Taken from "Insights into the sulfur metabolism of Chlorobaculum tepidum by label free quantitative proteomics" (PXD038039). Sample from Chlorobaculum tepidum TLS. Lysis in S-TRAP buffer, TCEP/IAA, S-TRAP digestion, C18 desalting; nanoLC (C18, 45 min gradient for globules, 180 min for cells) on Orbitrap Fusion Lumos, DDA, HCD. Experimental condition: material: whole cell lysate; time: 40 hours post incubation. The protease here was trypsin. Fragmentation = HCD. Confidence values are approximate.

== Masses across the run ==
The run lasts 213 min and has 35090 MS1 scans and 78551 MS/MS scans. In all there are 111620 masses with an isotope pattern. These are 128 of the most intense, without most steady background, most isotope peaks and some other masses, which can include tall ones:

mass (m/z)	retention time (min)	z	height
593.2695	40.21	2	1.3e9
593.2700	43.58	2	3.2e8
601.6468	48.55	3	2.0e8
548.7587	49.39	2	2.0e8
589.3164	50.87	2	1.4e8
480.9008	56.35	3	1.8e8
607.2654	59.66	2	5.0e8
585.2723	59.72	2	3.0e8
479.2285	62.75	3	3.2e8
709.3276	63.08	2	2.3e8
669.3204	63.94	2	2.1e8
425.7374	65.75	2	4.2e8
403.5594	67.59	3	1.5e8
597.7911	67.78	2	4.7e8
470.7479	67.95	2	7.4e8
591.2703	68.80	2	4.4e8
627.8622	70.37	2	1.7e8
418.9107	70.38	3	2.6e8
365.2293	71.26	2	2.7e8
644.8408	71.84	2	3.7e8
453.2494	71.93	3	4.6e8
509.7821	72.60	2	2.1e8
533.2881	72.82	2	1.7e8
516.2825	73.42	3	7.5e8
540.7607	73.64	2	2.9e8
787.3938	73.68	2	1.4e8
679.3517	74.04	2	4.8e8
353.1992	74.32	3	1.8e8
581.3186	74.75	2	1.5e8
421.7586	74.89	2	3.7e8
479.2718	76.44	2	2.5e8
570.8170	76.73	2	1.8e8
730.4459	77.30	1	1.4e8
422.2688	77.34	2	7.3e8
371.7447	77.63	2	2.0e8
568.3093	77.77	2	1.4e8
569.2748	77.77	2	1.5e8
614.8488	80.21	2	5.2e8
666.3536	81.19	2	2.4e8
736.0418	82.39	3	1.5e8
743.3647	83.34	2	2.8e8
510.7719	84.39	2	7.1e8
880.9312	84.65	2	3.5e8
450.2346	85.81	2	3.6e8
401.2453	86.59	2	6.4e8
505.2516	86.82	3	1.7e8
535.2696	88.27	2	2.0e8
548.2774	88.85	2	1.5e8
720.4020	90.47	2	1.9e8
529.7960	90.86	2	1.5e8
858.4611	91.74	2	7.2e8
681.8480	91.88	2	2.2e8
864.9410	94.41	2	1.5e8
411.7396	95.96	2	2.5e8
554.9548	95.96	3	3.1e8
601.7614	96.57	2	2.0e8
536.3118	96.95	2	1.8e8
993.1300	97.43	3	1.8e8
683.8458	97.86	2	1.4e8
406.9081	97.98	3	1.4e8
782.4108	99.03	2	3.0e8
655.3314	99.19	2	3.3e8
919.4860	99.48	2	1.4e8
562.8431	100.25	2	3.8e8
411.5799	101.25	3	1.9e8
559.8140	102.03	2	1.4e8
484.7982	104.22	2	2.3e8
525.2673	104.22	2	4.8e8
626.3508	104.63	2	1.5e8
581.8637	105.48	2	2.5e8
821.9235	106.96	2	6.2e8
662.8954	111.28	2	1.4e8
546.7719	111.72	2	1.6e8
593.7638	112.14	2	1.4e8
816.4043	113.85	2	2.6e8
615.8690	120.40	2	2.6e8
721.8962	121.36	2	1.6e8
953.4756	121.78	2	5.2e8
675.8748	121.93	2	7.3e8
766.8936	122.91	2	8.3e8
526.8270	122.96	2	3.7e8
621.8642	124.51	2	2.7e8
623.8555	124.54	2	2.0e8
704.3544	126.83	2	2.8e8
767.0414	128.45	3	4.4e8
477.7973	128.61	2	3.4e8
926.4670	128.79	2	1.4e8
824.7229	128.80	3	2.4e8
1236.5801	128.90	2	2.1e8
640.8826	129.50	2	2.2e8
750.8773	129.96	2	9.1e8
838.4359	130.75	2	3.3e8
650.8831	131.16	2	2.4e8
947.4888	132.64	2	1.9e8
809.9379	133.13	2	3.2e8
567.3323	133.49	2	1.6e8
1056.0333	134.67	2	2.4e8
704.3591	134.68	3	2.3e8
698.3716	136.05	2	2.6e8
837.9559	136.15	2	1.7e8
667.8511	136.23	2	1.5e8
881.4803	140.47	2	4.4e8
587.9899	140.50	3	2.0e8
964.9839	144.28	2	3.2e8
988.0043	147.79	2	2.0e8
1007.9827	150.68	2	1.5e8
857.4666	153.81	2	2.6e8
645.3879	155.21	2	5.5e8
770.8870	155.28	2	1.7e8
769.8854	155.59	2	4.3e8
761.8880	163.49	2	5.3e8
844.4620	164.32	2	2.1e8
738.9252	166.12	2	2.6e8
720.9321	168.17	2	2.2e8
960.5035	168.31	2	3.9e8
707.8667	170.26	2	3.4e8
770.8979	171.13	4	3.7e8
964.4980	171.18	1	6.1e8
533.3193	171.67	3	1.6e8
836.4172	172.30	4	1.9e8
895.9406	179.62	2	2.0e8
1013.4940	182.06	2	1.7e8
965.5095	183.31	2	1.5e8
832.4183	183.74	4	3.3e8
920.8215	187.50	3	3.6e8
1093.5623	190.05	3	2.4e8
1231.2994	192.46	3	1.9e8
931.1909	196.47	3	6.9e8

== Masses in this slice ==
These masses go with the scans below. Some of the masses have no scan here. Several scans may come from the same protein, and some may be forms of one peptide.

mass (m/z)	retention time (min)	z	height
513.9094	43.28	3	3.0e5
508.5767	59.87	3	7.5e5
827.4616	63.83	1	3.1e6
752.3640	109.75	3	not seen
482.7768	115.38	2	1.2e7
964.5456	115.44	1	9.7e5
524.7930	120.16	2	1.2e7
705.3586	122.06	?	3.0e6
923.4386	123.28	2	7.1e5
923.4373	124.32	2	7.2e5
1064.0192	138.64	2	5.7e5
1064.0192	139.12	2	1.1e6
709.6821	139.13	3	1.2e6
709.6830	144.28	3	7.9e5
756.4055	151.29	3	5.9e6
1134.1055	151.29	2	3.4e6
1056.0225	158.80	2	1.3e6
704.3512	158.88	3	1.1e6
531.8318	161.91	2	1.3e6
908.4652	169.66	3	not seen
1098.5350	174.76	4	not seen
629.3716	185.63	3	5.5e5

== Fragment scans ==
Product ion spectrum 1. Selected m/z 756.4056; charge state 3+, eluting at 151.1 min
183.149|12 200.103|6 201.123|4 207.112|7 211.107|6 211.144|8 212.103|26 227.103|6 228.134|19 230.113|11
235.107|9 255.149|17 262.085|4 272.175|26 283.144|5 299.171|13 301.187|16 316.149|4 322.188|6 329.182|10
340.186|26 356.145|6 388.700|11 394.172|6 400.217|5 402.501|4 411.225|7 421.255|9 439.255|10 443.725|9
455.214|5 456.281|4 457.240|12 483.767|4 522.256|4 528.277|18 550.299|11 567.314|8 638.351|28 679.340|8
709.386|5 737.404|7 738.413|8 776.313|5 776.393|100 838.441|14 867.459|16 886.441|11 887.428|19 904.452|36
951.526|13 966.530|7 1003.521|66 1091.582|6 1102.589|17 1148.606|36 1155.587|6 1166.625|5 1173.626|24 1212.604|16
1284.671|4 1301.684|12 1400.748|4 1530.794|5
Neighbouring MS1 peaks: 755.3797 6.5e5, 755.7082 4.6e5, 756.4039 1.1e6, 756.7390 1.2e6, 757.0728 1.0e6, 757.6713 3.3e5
Possible identities:
1. ASAVQAPIEVQAVVQPEEVFR | 99%
Matched peaks: y2 (322.188) | y3 (421.255) | y4 (550.299) | y5 (679.340) | y6 (776.393) | y6^2 (388.700) | y7 (904.452) | y8 (1003.521) | y9 (1102.589) | y10 (1173.626) | y11 (1301.684) | y12 (1400.748) | b3 (230.113) | b4 (329.182) | b5 (457.240) | b6 (528.277) | b8 (738.413) | b9 (867.459) | b10 (966.530) | y7-H2O (886.441) | y7-NH3 (887.428) | y7-H2O^2 (443.725) | b3-H2O (212.103) | a4 (301.187) | int PI-CO (183.149) | int QA (200.103) | int PI (211.144) | int PE (227.103) | int VQ (228.134) | int AVQ (299.171) | int PIE (340.186) | int PEE (356.145) | int APIE (411.225) | int PIEV (439.255) | int PEEV (455.214) | int PIEVQ (567.314) | int PIEVQA (638.351)

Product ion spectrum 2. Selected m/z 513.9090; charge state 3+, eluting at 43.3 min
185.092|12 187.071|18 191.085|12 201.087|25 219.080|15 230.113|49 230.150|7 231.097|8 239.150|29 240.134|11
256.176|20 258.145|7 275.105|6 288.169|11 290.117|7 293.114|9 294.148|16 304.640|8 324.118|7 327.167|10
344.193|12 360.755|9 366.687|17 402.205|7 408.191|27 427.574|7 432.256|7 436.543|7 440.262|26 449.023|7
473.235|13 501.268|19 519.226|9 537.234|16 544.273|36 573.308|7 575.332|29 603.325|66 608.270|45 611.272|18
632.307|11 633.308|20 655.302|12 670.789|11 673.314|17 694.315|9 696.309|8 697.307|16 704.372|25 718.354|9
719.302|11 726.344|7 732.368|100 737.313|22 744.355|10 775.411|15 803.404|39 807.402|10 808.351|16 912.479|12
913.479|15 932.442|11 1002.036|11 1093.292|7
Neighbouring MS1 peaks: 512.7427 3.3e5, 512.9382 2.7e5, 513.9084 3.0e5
Possible identities:
1. VRPSYEAEAENM[Oxidation]K | 99%
Matched peaks: y2 (294.148) | y3 (408.191) | y4 (537.234) | y5 (608.270) | y5^2 (304.640) | y6 (737.313) | y7 (808.351) | b2 (256.176) | b4 (440.262) | b5 (603.325) | b6 (732.368) | b6^2 (366.687) | b7 (803.404) | b7^2 (402.205) | b8 (932.442) | b12^2 (697.307) | y2-CH4SO (230.150) | y3-CH4SO (344.193) | y4-CH4SO (473.235) | y4-H2O (519.226) | y5-CH4SO (544.273) | y6-CH4SO (673.314) | y6-H2O (719.302) | y7-CH4SO (744.355) | b2-NH3 (239.150) | a5 (575.332) | a6 (704.372) | a7 (775.411) | int PS (185.092) | int EA (201.087) | int YE-H2O (275.105) | int YE (293.114)

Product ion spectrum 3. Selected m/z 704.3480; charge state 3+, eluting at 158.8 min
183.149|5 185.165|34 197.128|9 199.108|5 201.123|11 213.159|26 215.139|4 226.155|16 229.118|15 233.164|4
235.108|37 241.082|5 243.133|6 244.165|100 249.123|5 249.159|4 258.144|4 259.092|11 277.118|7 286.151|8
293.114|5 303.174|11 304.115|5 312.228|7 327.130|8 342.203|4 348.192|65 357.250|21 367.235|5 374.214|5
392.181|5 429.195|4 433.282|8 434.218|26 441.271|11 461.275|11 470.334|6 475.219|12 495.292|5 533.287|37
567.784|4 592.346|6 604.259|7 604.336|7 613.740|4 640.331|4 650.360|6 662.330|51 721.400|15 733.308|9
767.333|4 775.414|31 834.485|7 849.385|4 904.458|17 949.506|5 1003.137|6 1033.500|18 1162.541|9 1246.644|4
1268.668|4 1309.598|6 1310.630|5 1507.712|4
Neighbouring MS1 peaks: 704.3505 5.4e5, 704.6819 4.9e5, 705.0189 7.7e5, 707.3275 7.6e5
Possible identities:
1. VIVEYPTFEEELEVMQR | 99%
Matched peaks: y3 (434.218) | y4 (533.287) | y5 (662.330) | y6 (775.414) | y7 (904.458) | y8 (1033.500) | y9 (1162.541) | y12 (1507.712) | b2 (213.159) | b3 (312.228) | b4 (441.271) | b5 (604.336) | b8 (949.506) | y2-NH3 (286.151) | a2 (185.165) | int IVE (342.203) | int VEY (392.181) | int PTFE (475.219) | int PTFEE (604.259) | int PTFEEE (733.308)

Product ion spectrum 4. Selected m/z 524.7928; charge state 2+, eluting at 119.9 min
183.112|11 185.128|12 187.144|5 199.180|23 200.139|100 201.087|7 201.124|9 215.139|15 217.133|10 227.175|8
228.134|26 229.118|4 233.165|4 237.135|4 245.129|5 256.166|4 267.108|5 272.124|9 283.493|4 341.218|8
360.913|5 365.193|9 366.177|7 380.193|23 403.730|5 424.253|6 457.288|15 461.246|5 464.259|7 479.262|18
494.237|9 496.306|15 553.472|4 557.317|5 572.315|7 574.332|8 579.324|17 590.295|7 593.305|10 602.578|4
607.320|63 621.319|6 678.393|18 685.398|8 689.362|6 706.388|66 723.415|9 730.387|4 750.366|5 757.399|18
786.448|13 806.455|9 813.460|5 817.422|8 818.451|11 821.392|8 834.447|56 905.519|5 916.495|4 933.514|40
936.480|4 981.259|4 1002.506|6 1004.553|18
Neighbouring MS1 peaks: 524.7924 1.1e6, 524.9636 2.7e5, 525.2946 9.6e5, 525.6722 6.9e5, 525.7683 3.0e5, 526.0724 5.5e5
Possible identities:
1. NILEHVQVP | 99%
Matched peaks: y2 (215.139) | y5 (579.324) | b2 (228.134) | b3 (341.218) | b5 (607.320) | b6 (706.388) | b7 (834.447) | b8 (933.514) | y4-H2O (424.253) | b5-NH3 (590.295) | b6-NH3 (689.362) | b7-NH3 (817.422) | b8-NH3 (916.495) | a2 (200.139) | a6 (678.393) | a7 (806.455) | a8 (905.519) | int IL-CO (199.180) | int IL (227.175) | int HV (237.135) | int EH (267.108) | int HVQ (365.193) | int EHV (366.177) | int LEH (380.193) | int HVQV (464.259) | int LEHV (479.262) | int EHVQ (494.237)

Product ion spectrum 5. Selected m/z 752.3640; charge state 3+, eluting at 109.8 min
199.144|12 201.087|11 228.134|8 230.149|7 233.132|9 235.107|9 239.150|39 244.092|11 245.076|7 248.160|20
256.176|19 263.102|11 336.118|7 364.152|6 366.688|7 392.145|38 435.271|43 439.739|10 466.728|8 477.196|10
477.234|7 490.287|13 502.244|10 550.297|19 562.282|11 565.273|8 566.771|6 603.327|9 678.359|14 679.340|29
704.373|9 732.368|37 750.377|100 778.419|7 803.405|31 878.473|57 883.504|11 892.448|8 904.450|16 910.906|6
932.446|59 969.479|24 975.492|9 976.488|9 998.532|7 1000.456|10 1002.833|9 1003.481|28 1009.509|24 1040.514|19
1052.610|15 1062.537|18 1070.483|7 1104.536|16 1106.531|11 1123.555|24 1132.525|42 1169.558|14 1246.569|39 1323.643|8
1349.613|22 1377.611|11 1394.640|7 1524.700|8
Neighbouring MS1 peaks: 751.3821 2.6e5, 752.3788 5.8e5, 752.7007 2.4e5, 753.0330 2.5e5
Against scan 2, this peptide measures about 715.37 Da heavier. The peaks in common include that scan's b2, b5, b6, b6^2, b7 and b8. Shifted by that mass: that scan's y2 to 1009.509 (y8 here), y3 to 1123.555 (y9 here), y5 to 1323.643 (y11 here).
Possible identities:
1. VRPSYEAEAENMKAEDFIR | 99%
Matched peaks: y3 (435.271) | y4 (550.297) | y5 (679.340) | y6 (750.377) | y7 (878.473) | y7^2 (439.739) | y8 (1009.509) | y9 (1123.555) | y9^2 (562.282) | y11 (1323.643) | y17^2 (1000.456) | b2 (256.176) | b5 (603.327) | b6 (732.368) | b6^2 (366.688) | b7 (803.405) | b8 (932.446) | b8^2 (466.728) | b9 (1003.481) | b9^2 (502.244) | b10 (1132.525) | b10^2 (566.771) | b11 (1246.569) | b12 (1377.611) | b16^2 (910.906) | y9-NH3 (1106.531) | b2-NH3 (239.150) | a6 (704.373) | a8 (904.450) | a9 (975.492) | a10 (1104.536) | a12 (1349.613) | int EA (201.087) | int DF-CO (235.107) | int EN (244.092) | int ED (245.076) | int DF (263.102) | int YEA (364.152) | int EDF (392.145) | int PSYE (477.196) | a9 13C (976.488)
Further peaks fit a co-eluting peptide: DGYEAYQLGFGER, charge 2, m/z 752.84; its peaks: b3 (336.118) | y5 (565.273) | y6 (678.359) | y8 (969.479) | y9 (1040.514) | y10 (1169.558)

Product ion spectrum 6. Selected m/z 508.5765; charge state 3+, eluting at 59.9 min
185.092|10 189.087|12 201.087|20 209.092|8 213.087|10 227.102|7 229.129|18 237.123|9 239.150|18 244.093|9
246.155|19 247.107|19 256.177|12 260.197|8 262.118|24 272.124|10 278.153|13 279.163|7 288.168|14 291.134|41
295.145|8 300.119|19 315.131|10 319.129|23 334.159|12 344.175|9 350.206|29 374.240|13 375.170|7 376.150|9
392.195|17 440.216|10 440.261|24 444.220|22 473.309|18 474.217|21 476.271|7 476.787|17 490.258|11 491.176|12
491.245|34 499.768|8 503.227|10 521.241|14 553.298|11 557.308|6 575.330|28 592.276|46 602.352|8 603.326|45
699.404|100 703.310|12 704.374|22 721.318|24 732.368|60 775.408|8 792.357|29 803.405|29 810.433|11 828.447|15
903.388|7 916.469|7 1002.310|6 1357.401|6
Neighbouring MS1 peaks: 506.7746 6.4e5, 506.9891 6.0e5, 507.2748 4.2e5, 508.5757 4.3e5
Compared with scan 2, the neutral mass is about 16.00 Da lighter. Recurring here: that scan's b2, b4, b5, b6 and b7. Shifted by that mass: scan 2's y2 to 278.153, y3 to 392.195, y4 to 521.241, y5 to 592.276, y6 to 721.318.
Possible identities:
1. VRPSYEAEAENMK | 99%
Matched peaks: y2 (278.153) | y3 (392.195) | y4 (521.241) | y5 (592.276) | y6 (721.318) | y7 (792.357) | b2 (256.177) | b4 (440.261) | b5 (603.326) | b6 (732.368) | b7 (803.405) | y3-NH3 (375.170) | y4-H2O (503.227) | y6-H2O (703.310) | y8-H2O (903.388) | b2-NH3 (239.150) | a5 (575.330) | a6 (704.374) | a7 (775.408) | int AEA (272.124) | int AEN (315.131)
Further peaks fit a co-eluting peptide: STEPEVNLK, charge 2, m/z 508.77; its peaks: b2 (189.087) | y2 (260.197) | y3 (374.240) | y4 (473.309) | y5 (602.352) | y6 (699.404) | y7 (828.447)

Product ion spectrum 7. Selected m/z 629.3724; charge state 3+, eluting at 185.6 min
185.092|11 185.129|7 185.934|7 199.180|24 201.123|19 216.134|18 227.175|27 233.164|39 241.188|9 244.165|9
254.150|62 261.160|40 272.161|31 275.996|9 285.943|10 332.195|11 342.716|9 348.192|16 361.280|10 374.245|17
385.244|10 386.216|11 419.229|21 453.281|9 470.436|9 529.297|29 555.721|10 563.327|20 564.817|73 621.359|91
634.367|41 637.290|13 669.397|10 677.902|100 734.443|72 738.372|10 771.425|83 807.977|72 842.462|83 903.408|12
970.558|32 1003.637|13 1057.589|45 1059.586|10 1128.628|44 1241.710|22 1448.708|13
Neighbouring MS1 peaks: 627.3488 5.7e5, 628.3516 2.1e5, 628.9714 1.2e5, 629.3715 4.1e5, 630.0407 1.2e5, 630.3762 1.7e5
Possible identities:
1. ASIFLLLASKAHAFLQR | 99%
Matched peaks: y4 (563.327) | y5 (634.367) | y6 (771.425) | y6^2 (386.216) | y7 (842.462) | y8 (970.558) | y9 (1057.589) | y9^2 (529.297) | y10 (1128.628) | y10^2 (564.817) | y11 (1241.710) | y11^2 (621.359) | y12^2 (677.902) | y13^2 (734.443) | y14^2 (807.977) | b3 (272.161) | b4 (419.229) | b3-H2O (254.150) | a3 (244.165) | int LA (185.129) | int LL-CO (199.180) | int SI (201.123) | int SK (216.134) | int LL (227.175) | int IF-CO (233.164) | int IF (261.160) | int AFL (332.195) | int SIF (348.192) | int IFL (374.245) | int LLAS (385.244)

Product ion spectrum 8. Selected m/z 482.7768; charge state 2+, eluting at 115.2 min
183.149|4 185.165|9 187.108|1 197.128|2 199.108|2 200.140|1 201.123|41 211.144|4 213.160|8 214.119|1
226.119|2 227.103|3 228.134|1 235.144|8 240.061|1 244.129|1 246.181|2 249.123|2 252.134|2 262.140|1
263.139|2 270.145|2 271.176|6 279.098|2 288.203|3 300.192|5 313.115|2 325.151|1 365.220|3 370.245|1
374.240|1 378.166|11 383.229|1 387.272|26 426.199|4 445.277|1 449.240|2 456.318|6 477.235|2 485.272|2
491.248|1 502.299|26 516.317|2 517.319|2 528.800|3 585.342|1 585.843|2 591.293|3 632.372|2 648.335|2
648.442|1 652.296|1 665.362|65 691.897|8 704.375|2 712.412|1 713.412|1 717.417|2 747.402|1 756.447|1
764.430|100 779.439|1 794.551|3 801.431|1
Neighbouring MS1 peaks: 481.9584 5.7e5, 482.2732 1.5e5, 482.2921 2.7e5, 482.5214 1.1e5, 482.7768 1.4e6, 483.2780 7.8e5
Possible identities:
1. SIVYDVLR | 99%
Matched peaks: y2 (288.203) | y3 (387.272) | y4 (502.299) | y5 (665.362) | y6 (764.430) | b2 (201.123) | b3 (300.192) | y2-NH3 (271.176) | y3-NH3 (370.245) | y4-NH3 (485.272) | y5-NH3 (648.335) | y6-NH3 (747.402) | int IV-CO (185.165) | int IV (213.160) | int VY-CO (235.144) | int VY (263.139) | int YD (279.098) | int VYD (378.166) | int VYDV (477.235) | int IVYD (491.248)

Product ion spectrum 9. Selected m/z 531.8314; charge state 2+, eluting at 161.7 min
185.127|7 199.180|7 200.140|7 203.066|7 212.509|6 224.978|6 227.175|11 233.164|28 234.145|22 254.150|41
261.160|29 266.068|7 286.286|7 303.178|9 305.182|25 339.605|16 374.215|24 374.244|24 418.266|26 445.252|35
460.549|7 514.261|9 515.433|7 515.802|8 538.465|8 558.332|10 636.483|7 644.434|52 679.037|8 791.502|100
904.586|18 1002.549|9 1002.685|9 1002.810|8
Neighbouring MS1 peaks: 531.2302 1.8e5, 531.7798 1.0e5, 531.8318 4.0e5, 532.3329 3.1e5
Compared with scan 7, the neutral mass is about 823.45 Da lighter. Shifted by that mass: that scan's y9 to 234.145 (y2 here), y10 to 305.182 (y3 here), y11 to 418.266 (y4 here).
Possible identities:
1. ASIFLLLASK | 99%
Matched peaks: y2 (234.145) | y3 (305.182) | y4 (418.266) | y6 (644.434) | y7 (791.502) | y8 (904.586) | b3-H2O (254.150) | int LA (185.127) | int LL-CO (199.180) | int LL (227.175) | int IF-CO (233.164) | int IF (261.160) | int IFL (374.244)

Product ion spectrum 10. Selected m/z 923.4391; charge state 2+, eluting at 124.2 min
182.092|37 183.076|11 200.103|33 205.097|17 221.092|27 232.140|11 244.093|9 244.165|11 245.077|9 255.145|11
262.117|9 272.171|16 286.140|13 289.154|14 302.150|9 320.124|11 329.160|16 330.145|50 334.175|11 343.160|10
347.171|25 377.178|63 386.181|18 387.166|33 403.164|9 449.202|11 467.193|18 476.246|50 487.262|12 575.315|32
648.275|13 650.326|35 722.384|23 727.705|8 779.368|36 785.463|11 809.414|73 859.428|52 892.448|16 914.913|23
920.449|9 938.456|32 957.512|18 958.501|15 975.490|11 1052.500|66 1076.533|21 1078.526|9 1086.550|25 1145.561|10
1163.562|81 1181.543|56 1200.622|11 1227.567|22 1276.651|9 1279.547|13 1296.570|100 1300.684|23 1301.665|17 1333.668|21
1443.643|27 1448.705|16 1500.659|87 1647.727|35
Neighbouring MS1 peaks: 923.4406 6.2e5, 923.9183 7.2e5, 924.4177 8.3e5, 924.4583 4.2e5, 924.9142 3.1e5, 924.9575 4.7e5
Possible identities:
1. YGLDGLSTM[Oxidation]IEYGASPR | 90%
Matched peaks: y2 (272.171) | y5 (487.262) | y6 (650.326) | y7 (779.368) | y8 (892.448) | y11 (1227.567) | b2 (221.092) | b3 (334.175) | b4 (449.202) | y2-NH3 (255.145) | y9-CH4SO (975.490) | y10-CH4SO (1076.533) | y11-CH4SO (1163.562) | y12-CH4SO (1276.651) | y13-CH4SO (1333.668) | y14-CH4SO (1448.705)
Further peaks fit a co-eluting peptide: QAFGFDENESFVVSDR, charge 2, m/z 923.91; its peaks: b2 (200.103) | b3 (347.171) | y3 (377.178) | y4 (476.246) | y5 (575.315) | y6 (722.384) | y7 (809.414) | y8 (938.456) | y9 (1052.500) | y10 (1181.543) | y11 (1296.570) | y12 (1443.643) | y13 (1500.659) | y14 (1647.727)

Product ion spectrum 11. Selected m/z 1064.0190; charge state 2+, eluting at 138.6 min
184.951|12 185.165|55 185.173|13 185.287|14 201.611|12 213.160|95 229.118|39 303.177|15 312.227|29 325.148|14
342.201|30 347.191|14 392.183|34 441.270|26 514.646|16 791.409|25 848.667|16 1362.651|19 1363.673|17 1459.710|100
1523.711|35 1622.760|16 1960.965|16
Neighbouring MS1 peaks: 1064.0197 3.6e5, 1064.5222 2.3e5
Against scan 3, this peptide measures about 16.00 Da heavier. Recurring here: scan 3's b2, b3 and b4. Shifted by that mass: scan 3's y6 to 791.409, y12 to 1523.711.
Possible identities:
1. VIVEYPTFEEELEVM[Oxidation]QR | 90%
Matched peaks: y2 (303.177) | y6 (791.409) | y12 (1523.711) | b2 (213.160) | b3 (312.227) | b4 (441.270) | y11-CH4SO (1362.651) | y12-CH4SO (1459.710) | y13-CH4SO (1622.760) | a2 (185.165) | int VE (229.118) | int IVE (342.201) | int VEY (392.183)

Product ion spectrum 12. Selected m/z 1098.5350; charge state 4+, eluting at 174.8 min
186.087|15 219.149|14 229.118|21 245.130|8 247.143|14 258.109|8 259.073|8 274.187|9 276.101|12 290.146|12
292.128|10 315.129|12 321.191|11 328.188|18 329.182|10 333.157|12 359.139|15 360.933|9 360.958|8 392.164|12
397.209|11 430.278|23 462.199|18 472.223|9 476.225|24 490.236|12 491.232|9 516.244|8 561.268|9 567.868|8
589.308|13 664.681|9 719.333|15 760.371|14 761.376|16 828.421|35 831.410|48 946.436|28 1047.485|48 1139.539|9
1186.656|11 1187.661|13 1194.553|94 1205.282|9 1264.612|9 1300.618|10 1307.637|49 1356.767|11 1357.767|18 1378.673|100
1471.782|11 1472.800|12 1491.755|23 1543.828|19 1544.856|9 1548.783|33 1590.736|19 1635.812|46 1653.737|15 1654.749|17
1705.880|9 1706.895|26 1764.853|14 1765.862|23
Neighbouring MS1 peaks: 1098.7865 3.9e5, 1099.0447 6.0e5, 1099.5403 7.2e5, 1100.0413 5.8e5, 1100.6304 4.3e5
Possible identities:
1. QVTIGDVTYPLGEPFM[Oxidation]VLATQNPVEHEGTYM[Oxidation]LPEAQLDR | 60%
Matched peaks: y2 (290.146) | y7 (828.421) | y22^2 (1264.612) | b3 (329.182) | b16 (1764.853) | b16 13C (1765.862)
Further peaks fit a co-eluting peptide: VFGQESGIALFTDAGNIWDR, charge 2, m/z 1098.54; its peaks: b2 (247.143) | y3 (476.225) | b5 (561.268) | y4 (589.308) | y6 (760.371) | y7 (831.410) | y8 (946.436) | y9 (1047.485) | y10 (1194.553) | y11 (1307.637) | y12 (1378.673) | y13 (1491.755) | y14 (1548.783) | y15 (1635.812)

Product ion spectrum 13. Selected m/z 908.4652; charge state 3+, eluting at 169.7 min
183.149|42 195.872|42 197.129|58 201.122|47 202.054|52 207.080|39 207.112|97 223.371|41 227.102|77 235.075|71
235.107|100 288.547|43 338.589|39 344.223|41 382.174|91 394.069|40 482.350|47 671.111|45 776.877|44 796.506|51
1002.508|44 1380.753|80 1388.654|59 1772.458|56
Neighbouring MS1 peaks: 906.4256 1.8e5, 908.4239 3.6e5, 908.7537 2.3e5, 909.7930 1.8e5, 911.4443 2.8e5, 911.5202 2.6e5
Possible identities: none found

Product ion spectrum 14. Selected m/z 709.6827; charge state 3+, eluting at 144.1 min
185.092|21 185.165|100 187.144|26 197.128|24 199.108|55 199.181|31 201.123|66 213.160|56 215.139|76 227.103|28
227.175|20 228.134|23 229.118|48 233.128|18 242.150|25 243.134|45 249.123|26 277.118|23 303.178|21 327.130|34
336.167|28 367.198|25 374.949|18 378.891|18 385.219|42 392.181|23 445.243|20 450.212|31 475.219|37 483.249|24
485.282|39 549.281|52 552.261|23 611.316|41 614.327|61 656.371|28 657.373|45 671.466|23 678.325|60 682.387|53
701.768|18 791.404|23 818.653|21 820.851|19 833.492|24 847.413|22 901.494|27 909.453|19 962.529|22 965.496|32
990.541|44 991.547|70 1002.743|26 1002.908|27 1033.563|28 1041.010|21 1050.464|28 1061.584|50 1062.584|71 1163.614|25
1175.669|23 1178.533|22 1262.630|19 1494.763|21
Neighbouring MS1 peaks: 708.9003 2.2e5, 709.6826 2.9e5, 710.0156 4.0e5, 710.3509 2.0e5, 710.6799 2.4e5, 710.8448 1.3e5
The same neutral mass as scan 11, in a different charge state, but 6 min later. Shared peaks include scan 11's b2, y2 and y6.
Possible identities:
1. VIVEYPTFEEELEVM[Oxidation]QR | 90%
Matched peaks: y2 (303.178) | y3 (450.212) | y4 (549.281) | y5 (678.325) | y6 (791.404) | y9 (1178.533) | b2 (213.160) | y4-CH4SO (485.282) | y5-CH4SO (614.327) | a2 (185.165)

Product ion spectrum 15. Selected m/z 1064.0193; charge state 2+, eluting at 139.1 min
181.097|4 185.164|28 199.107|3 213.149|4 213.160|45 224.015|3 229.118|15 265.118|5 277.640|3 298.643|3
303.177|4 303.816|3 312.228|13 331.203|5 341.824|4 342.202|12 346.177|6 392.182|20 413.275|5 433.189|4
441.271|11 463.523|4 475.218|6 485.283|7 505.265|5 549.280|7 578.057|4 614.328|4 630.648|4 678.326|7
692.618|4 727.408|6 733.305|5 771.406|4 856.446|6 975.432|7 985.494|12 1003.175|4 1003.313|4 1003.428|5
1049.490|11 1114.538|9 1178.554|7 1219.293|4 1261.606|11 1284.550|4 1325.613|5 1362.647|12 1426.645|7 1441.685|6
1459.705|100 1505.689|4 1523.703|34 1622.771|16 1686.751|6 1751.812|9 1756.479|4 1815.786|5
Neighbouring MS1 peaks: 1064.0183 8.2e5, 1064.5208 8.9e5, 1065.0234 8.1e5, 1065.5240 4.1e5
The same precursor as scan 11. Shared peaks include that scan's b2, b3, b4, y2 and y12.
Possible identities:
1. VIVEYPTFEEELEVM[Oxidation]QR | 99%
Matched peaks: y2 (303.177) | y4 (549.280) | y5 (678.326) | y8 (1049.490) | y10 (1325.613) | y11 (1426.645) | y12 (1523.703) | y13 (1686.751) | b2 (213.160) | b3 (312.228) | b4 (441.271) | y3-NH3 (433.189) | y4-CH4SO (485.283) | y5-CH4SO (614.328) | y6-CH4SO (727.408) | y7-CH4SO (856.446) | y8-CH4SO (985.494) | y9-CH4SO (1114.538) | y10-CH4SO (1261.606) | y11-CH4SO (1362.647) | y12-CH4SO (1459.705) | y12-H2O (1505.689) | y13-CH4SO (1622.771) | y14-CH4SO (1751.812) | a2 (185.164) | a4 (413.275) | int IVE (342.202) | int PTF (346.177) | int VEY (392.182) | int PTFE (475.218) | int IVEY (505.265) | int PTFEEE (733.305)

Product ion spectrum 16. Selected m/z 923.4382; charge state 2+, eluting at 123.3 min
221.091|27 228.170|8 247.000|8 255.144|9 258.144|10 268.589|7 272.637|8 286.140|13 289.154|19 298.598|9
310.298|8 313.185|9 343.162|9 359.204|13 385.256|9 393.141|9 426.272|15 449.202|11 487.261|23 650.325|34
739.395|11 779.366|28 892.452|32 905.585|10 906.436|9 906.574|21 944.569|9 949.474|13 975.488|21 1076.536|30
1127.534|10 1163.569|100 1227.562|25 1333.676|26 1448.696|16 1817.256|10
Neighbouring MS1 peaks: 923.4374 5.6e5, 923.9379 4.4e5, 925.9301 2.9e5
The same precursor as scan 10. Shared peaks include that scan's b2, b4, y5, y6, y7, y8 and y11.
Possible identities:
1. YGLDGLSTM[Oxidation]IEYGASPR | 99%
Matched peaks: y3 (359.204) | y5 (487.261) | y6 (650.325) | y7 (779.366) | y8 (892.452) | y11 (1227.562) | b2 (221.091) | b4 (449.202) | y2-NH3 (255.144) | y9-CH4SO (975.488) | y10-CH4SO (1076.536) | y11-CH4SO (1163.569) | y13-CH4SO (1333.676) | y14-CH4SO (1448.696) | int GLS (258.144) | int GLD (286.140) | int GLDG (343.162)

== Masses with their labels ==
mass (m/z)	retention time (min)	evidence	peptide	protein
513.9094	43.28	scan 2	VRPSYEAEAENM[Oxidation]K	Magnesium chelatase, subunit I, putative (Q8KGA5)
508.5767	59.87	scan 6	VRPSYEAEAENMK	Magnesium chelatase, subunit I, putative (Q8KGA5)
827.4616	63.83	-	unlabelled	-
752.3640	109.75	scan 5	VRPSYEAEAENMKAEDFIR	Magnesium chelatase, subunit I, putative (Q8KGA5)
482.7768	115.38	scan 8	SIVYDVLR	Magnesium chelatase, subunit I, putative (Q8KGA5)
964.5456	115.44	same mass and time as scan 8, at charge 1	SIVYDVLR	Magnesium chelatase, subunit I, putative (Q8KGA5)
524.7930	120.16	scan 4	NILEHVQVP	Magnesium chelatase, subunit I, putative (Q8KGA5)
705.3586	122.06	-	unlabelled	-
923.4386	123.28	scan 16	YGLDGLSTM[Oxidation]IEYGASPR	Magnesium chelatase, subunit I, putative (Q8KGA5)
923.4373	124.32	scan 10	YGLDGLSTM[Oxidation]IEYGASPR	Magnesium chelatase, subunit I, putative (Q8KGA5)
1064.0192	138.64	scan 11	VIVEYPTFEEELEVM[Oxidation]QR	Magnesium chelatase, subunit I, putative (Q8KGA5)
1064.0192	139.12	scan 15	VIVEYPTFEEELEVM[Oxidation]QR	Magnesium chelatase, subunit I, putative (Q8KGA5)
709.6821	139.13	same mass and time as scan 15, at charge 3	VIVEYPTFEEELEVM[Oxidation]QR	Magnesium chelatase, subunit I, putative (Q8KGA5)
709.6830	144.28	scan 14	VIVEYPTFEEELEVM[Oxidation]QR	Magnesium chelatase, subunit I, putative (Q8KGA5)
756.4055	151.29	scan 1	ASAVQAPIEVQAVVQPEEVFR	Magnesium chelatase, subunit I, putative (Q8KGA5)
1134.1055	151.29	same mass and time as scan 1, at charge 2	ASAVQAPIEVQAVVQPEEVFR	Magnesium chelatase, subunit I, putative (Q8KGA5)
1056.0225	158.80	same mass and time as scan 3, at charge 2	VIVEYPTFEEELEVMQR	Magnesium chelatase, subunit I, putative (Q8KGA5)
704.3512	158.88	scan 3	VIVEYPTFEEELEVMQR	Magnesium chelatase, subunit I, putative (Q8KGA5)
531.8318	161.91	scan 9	ASIFLLLASK	Magnesium chelatase, subunit I, putative (Q8KGA5)
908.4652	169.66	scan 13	unlabelled	-
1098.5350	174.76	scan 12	QVTIGDVTYPLGEPFM[Oxidation]VLATQNPVEHEGTYM[Oxidation]LPEAQLDR (uncertain)	Magnesium chelatase, subunit I, putative (Q8KGA5), if the peptide is right
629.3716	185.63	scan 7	ASIFLLLASKAHAFLQR	Magnesium chelatase, subunit I, putative (Q8KGA5)

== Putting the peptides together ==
- Scans 1, 2, 3, 4, 5, 6, 7, 8, 9, 10, 11, 14, 15 and 16: 9 peptides of Magnesium chelatase, subunit I, putative (CT0063, Q8KGA5). These scans cover residues 183-220, 251-284, 295-302 and 305-332 of its 332 residues. Scan 12 may belong here too.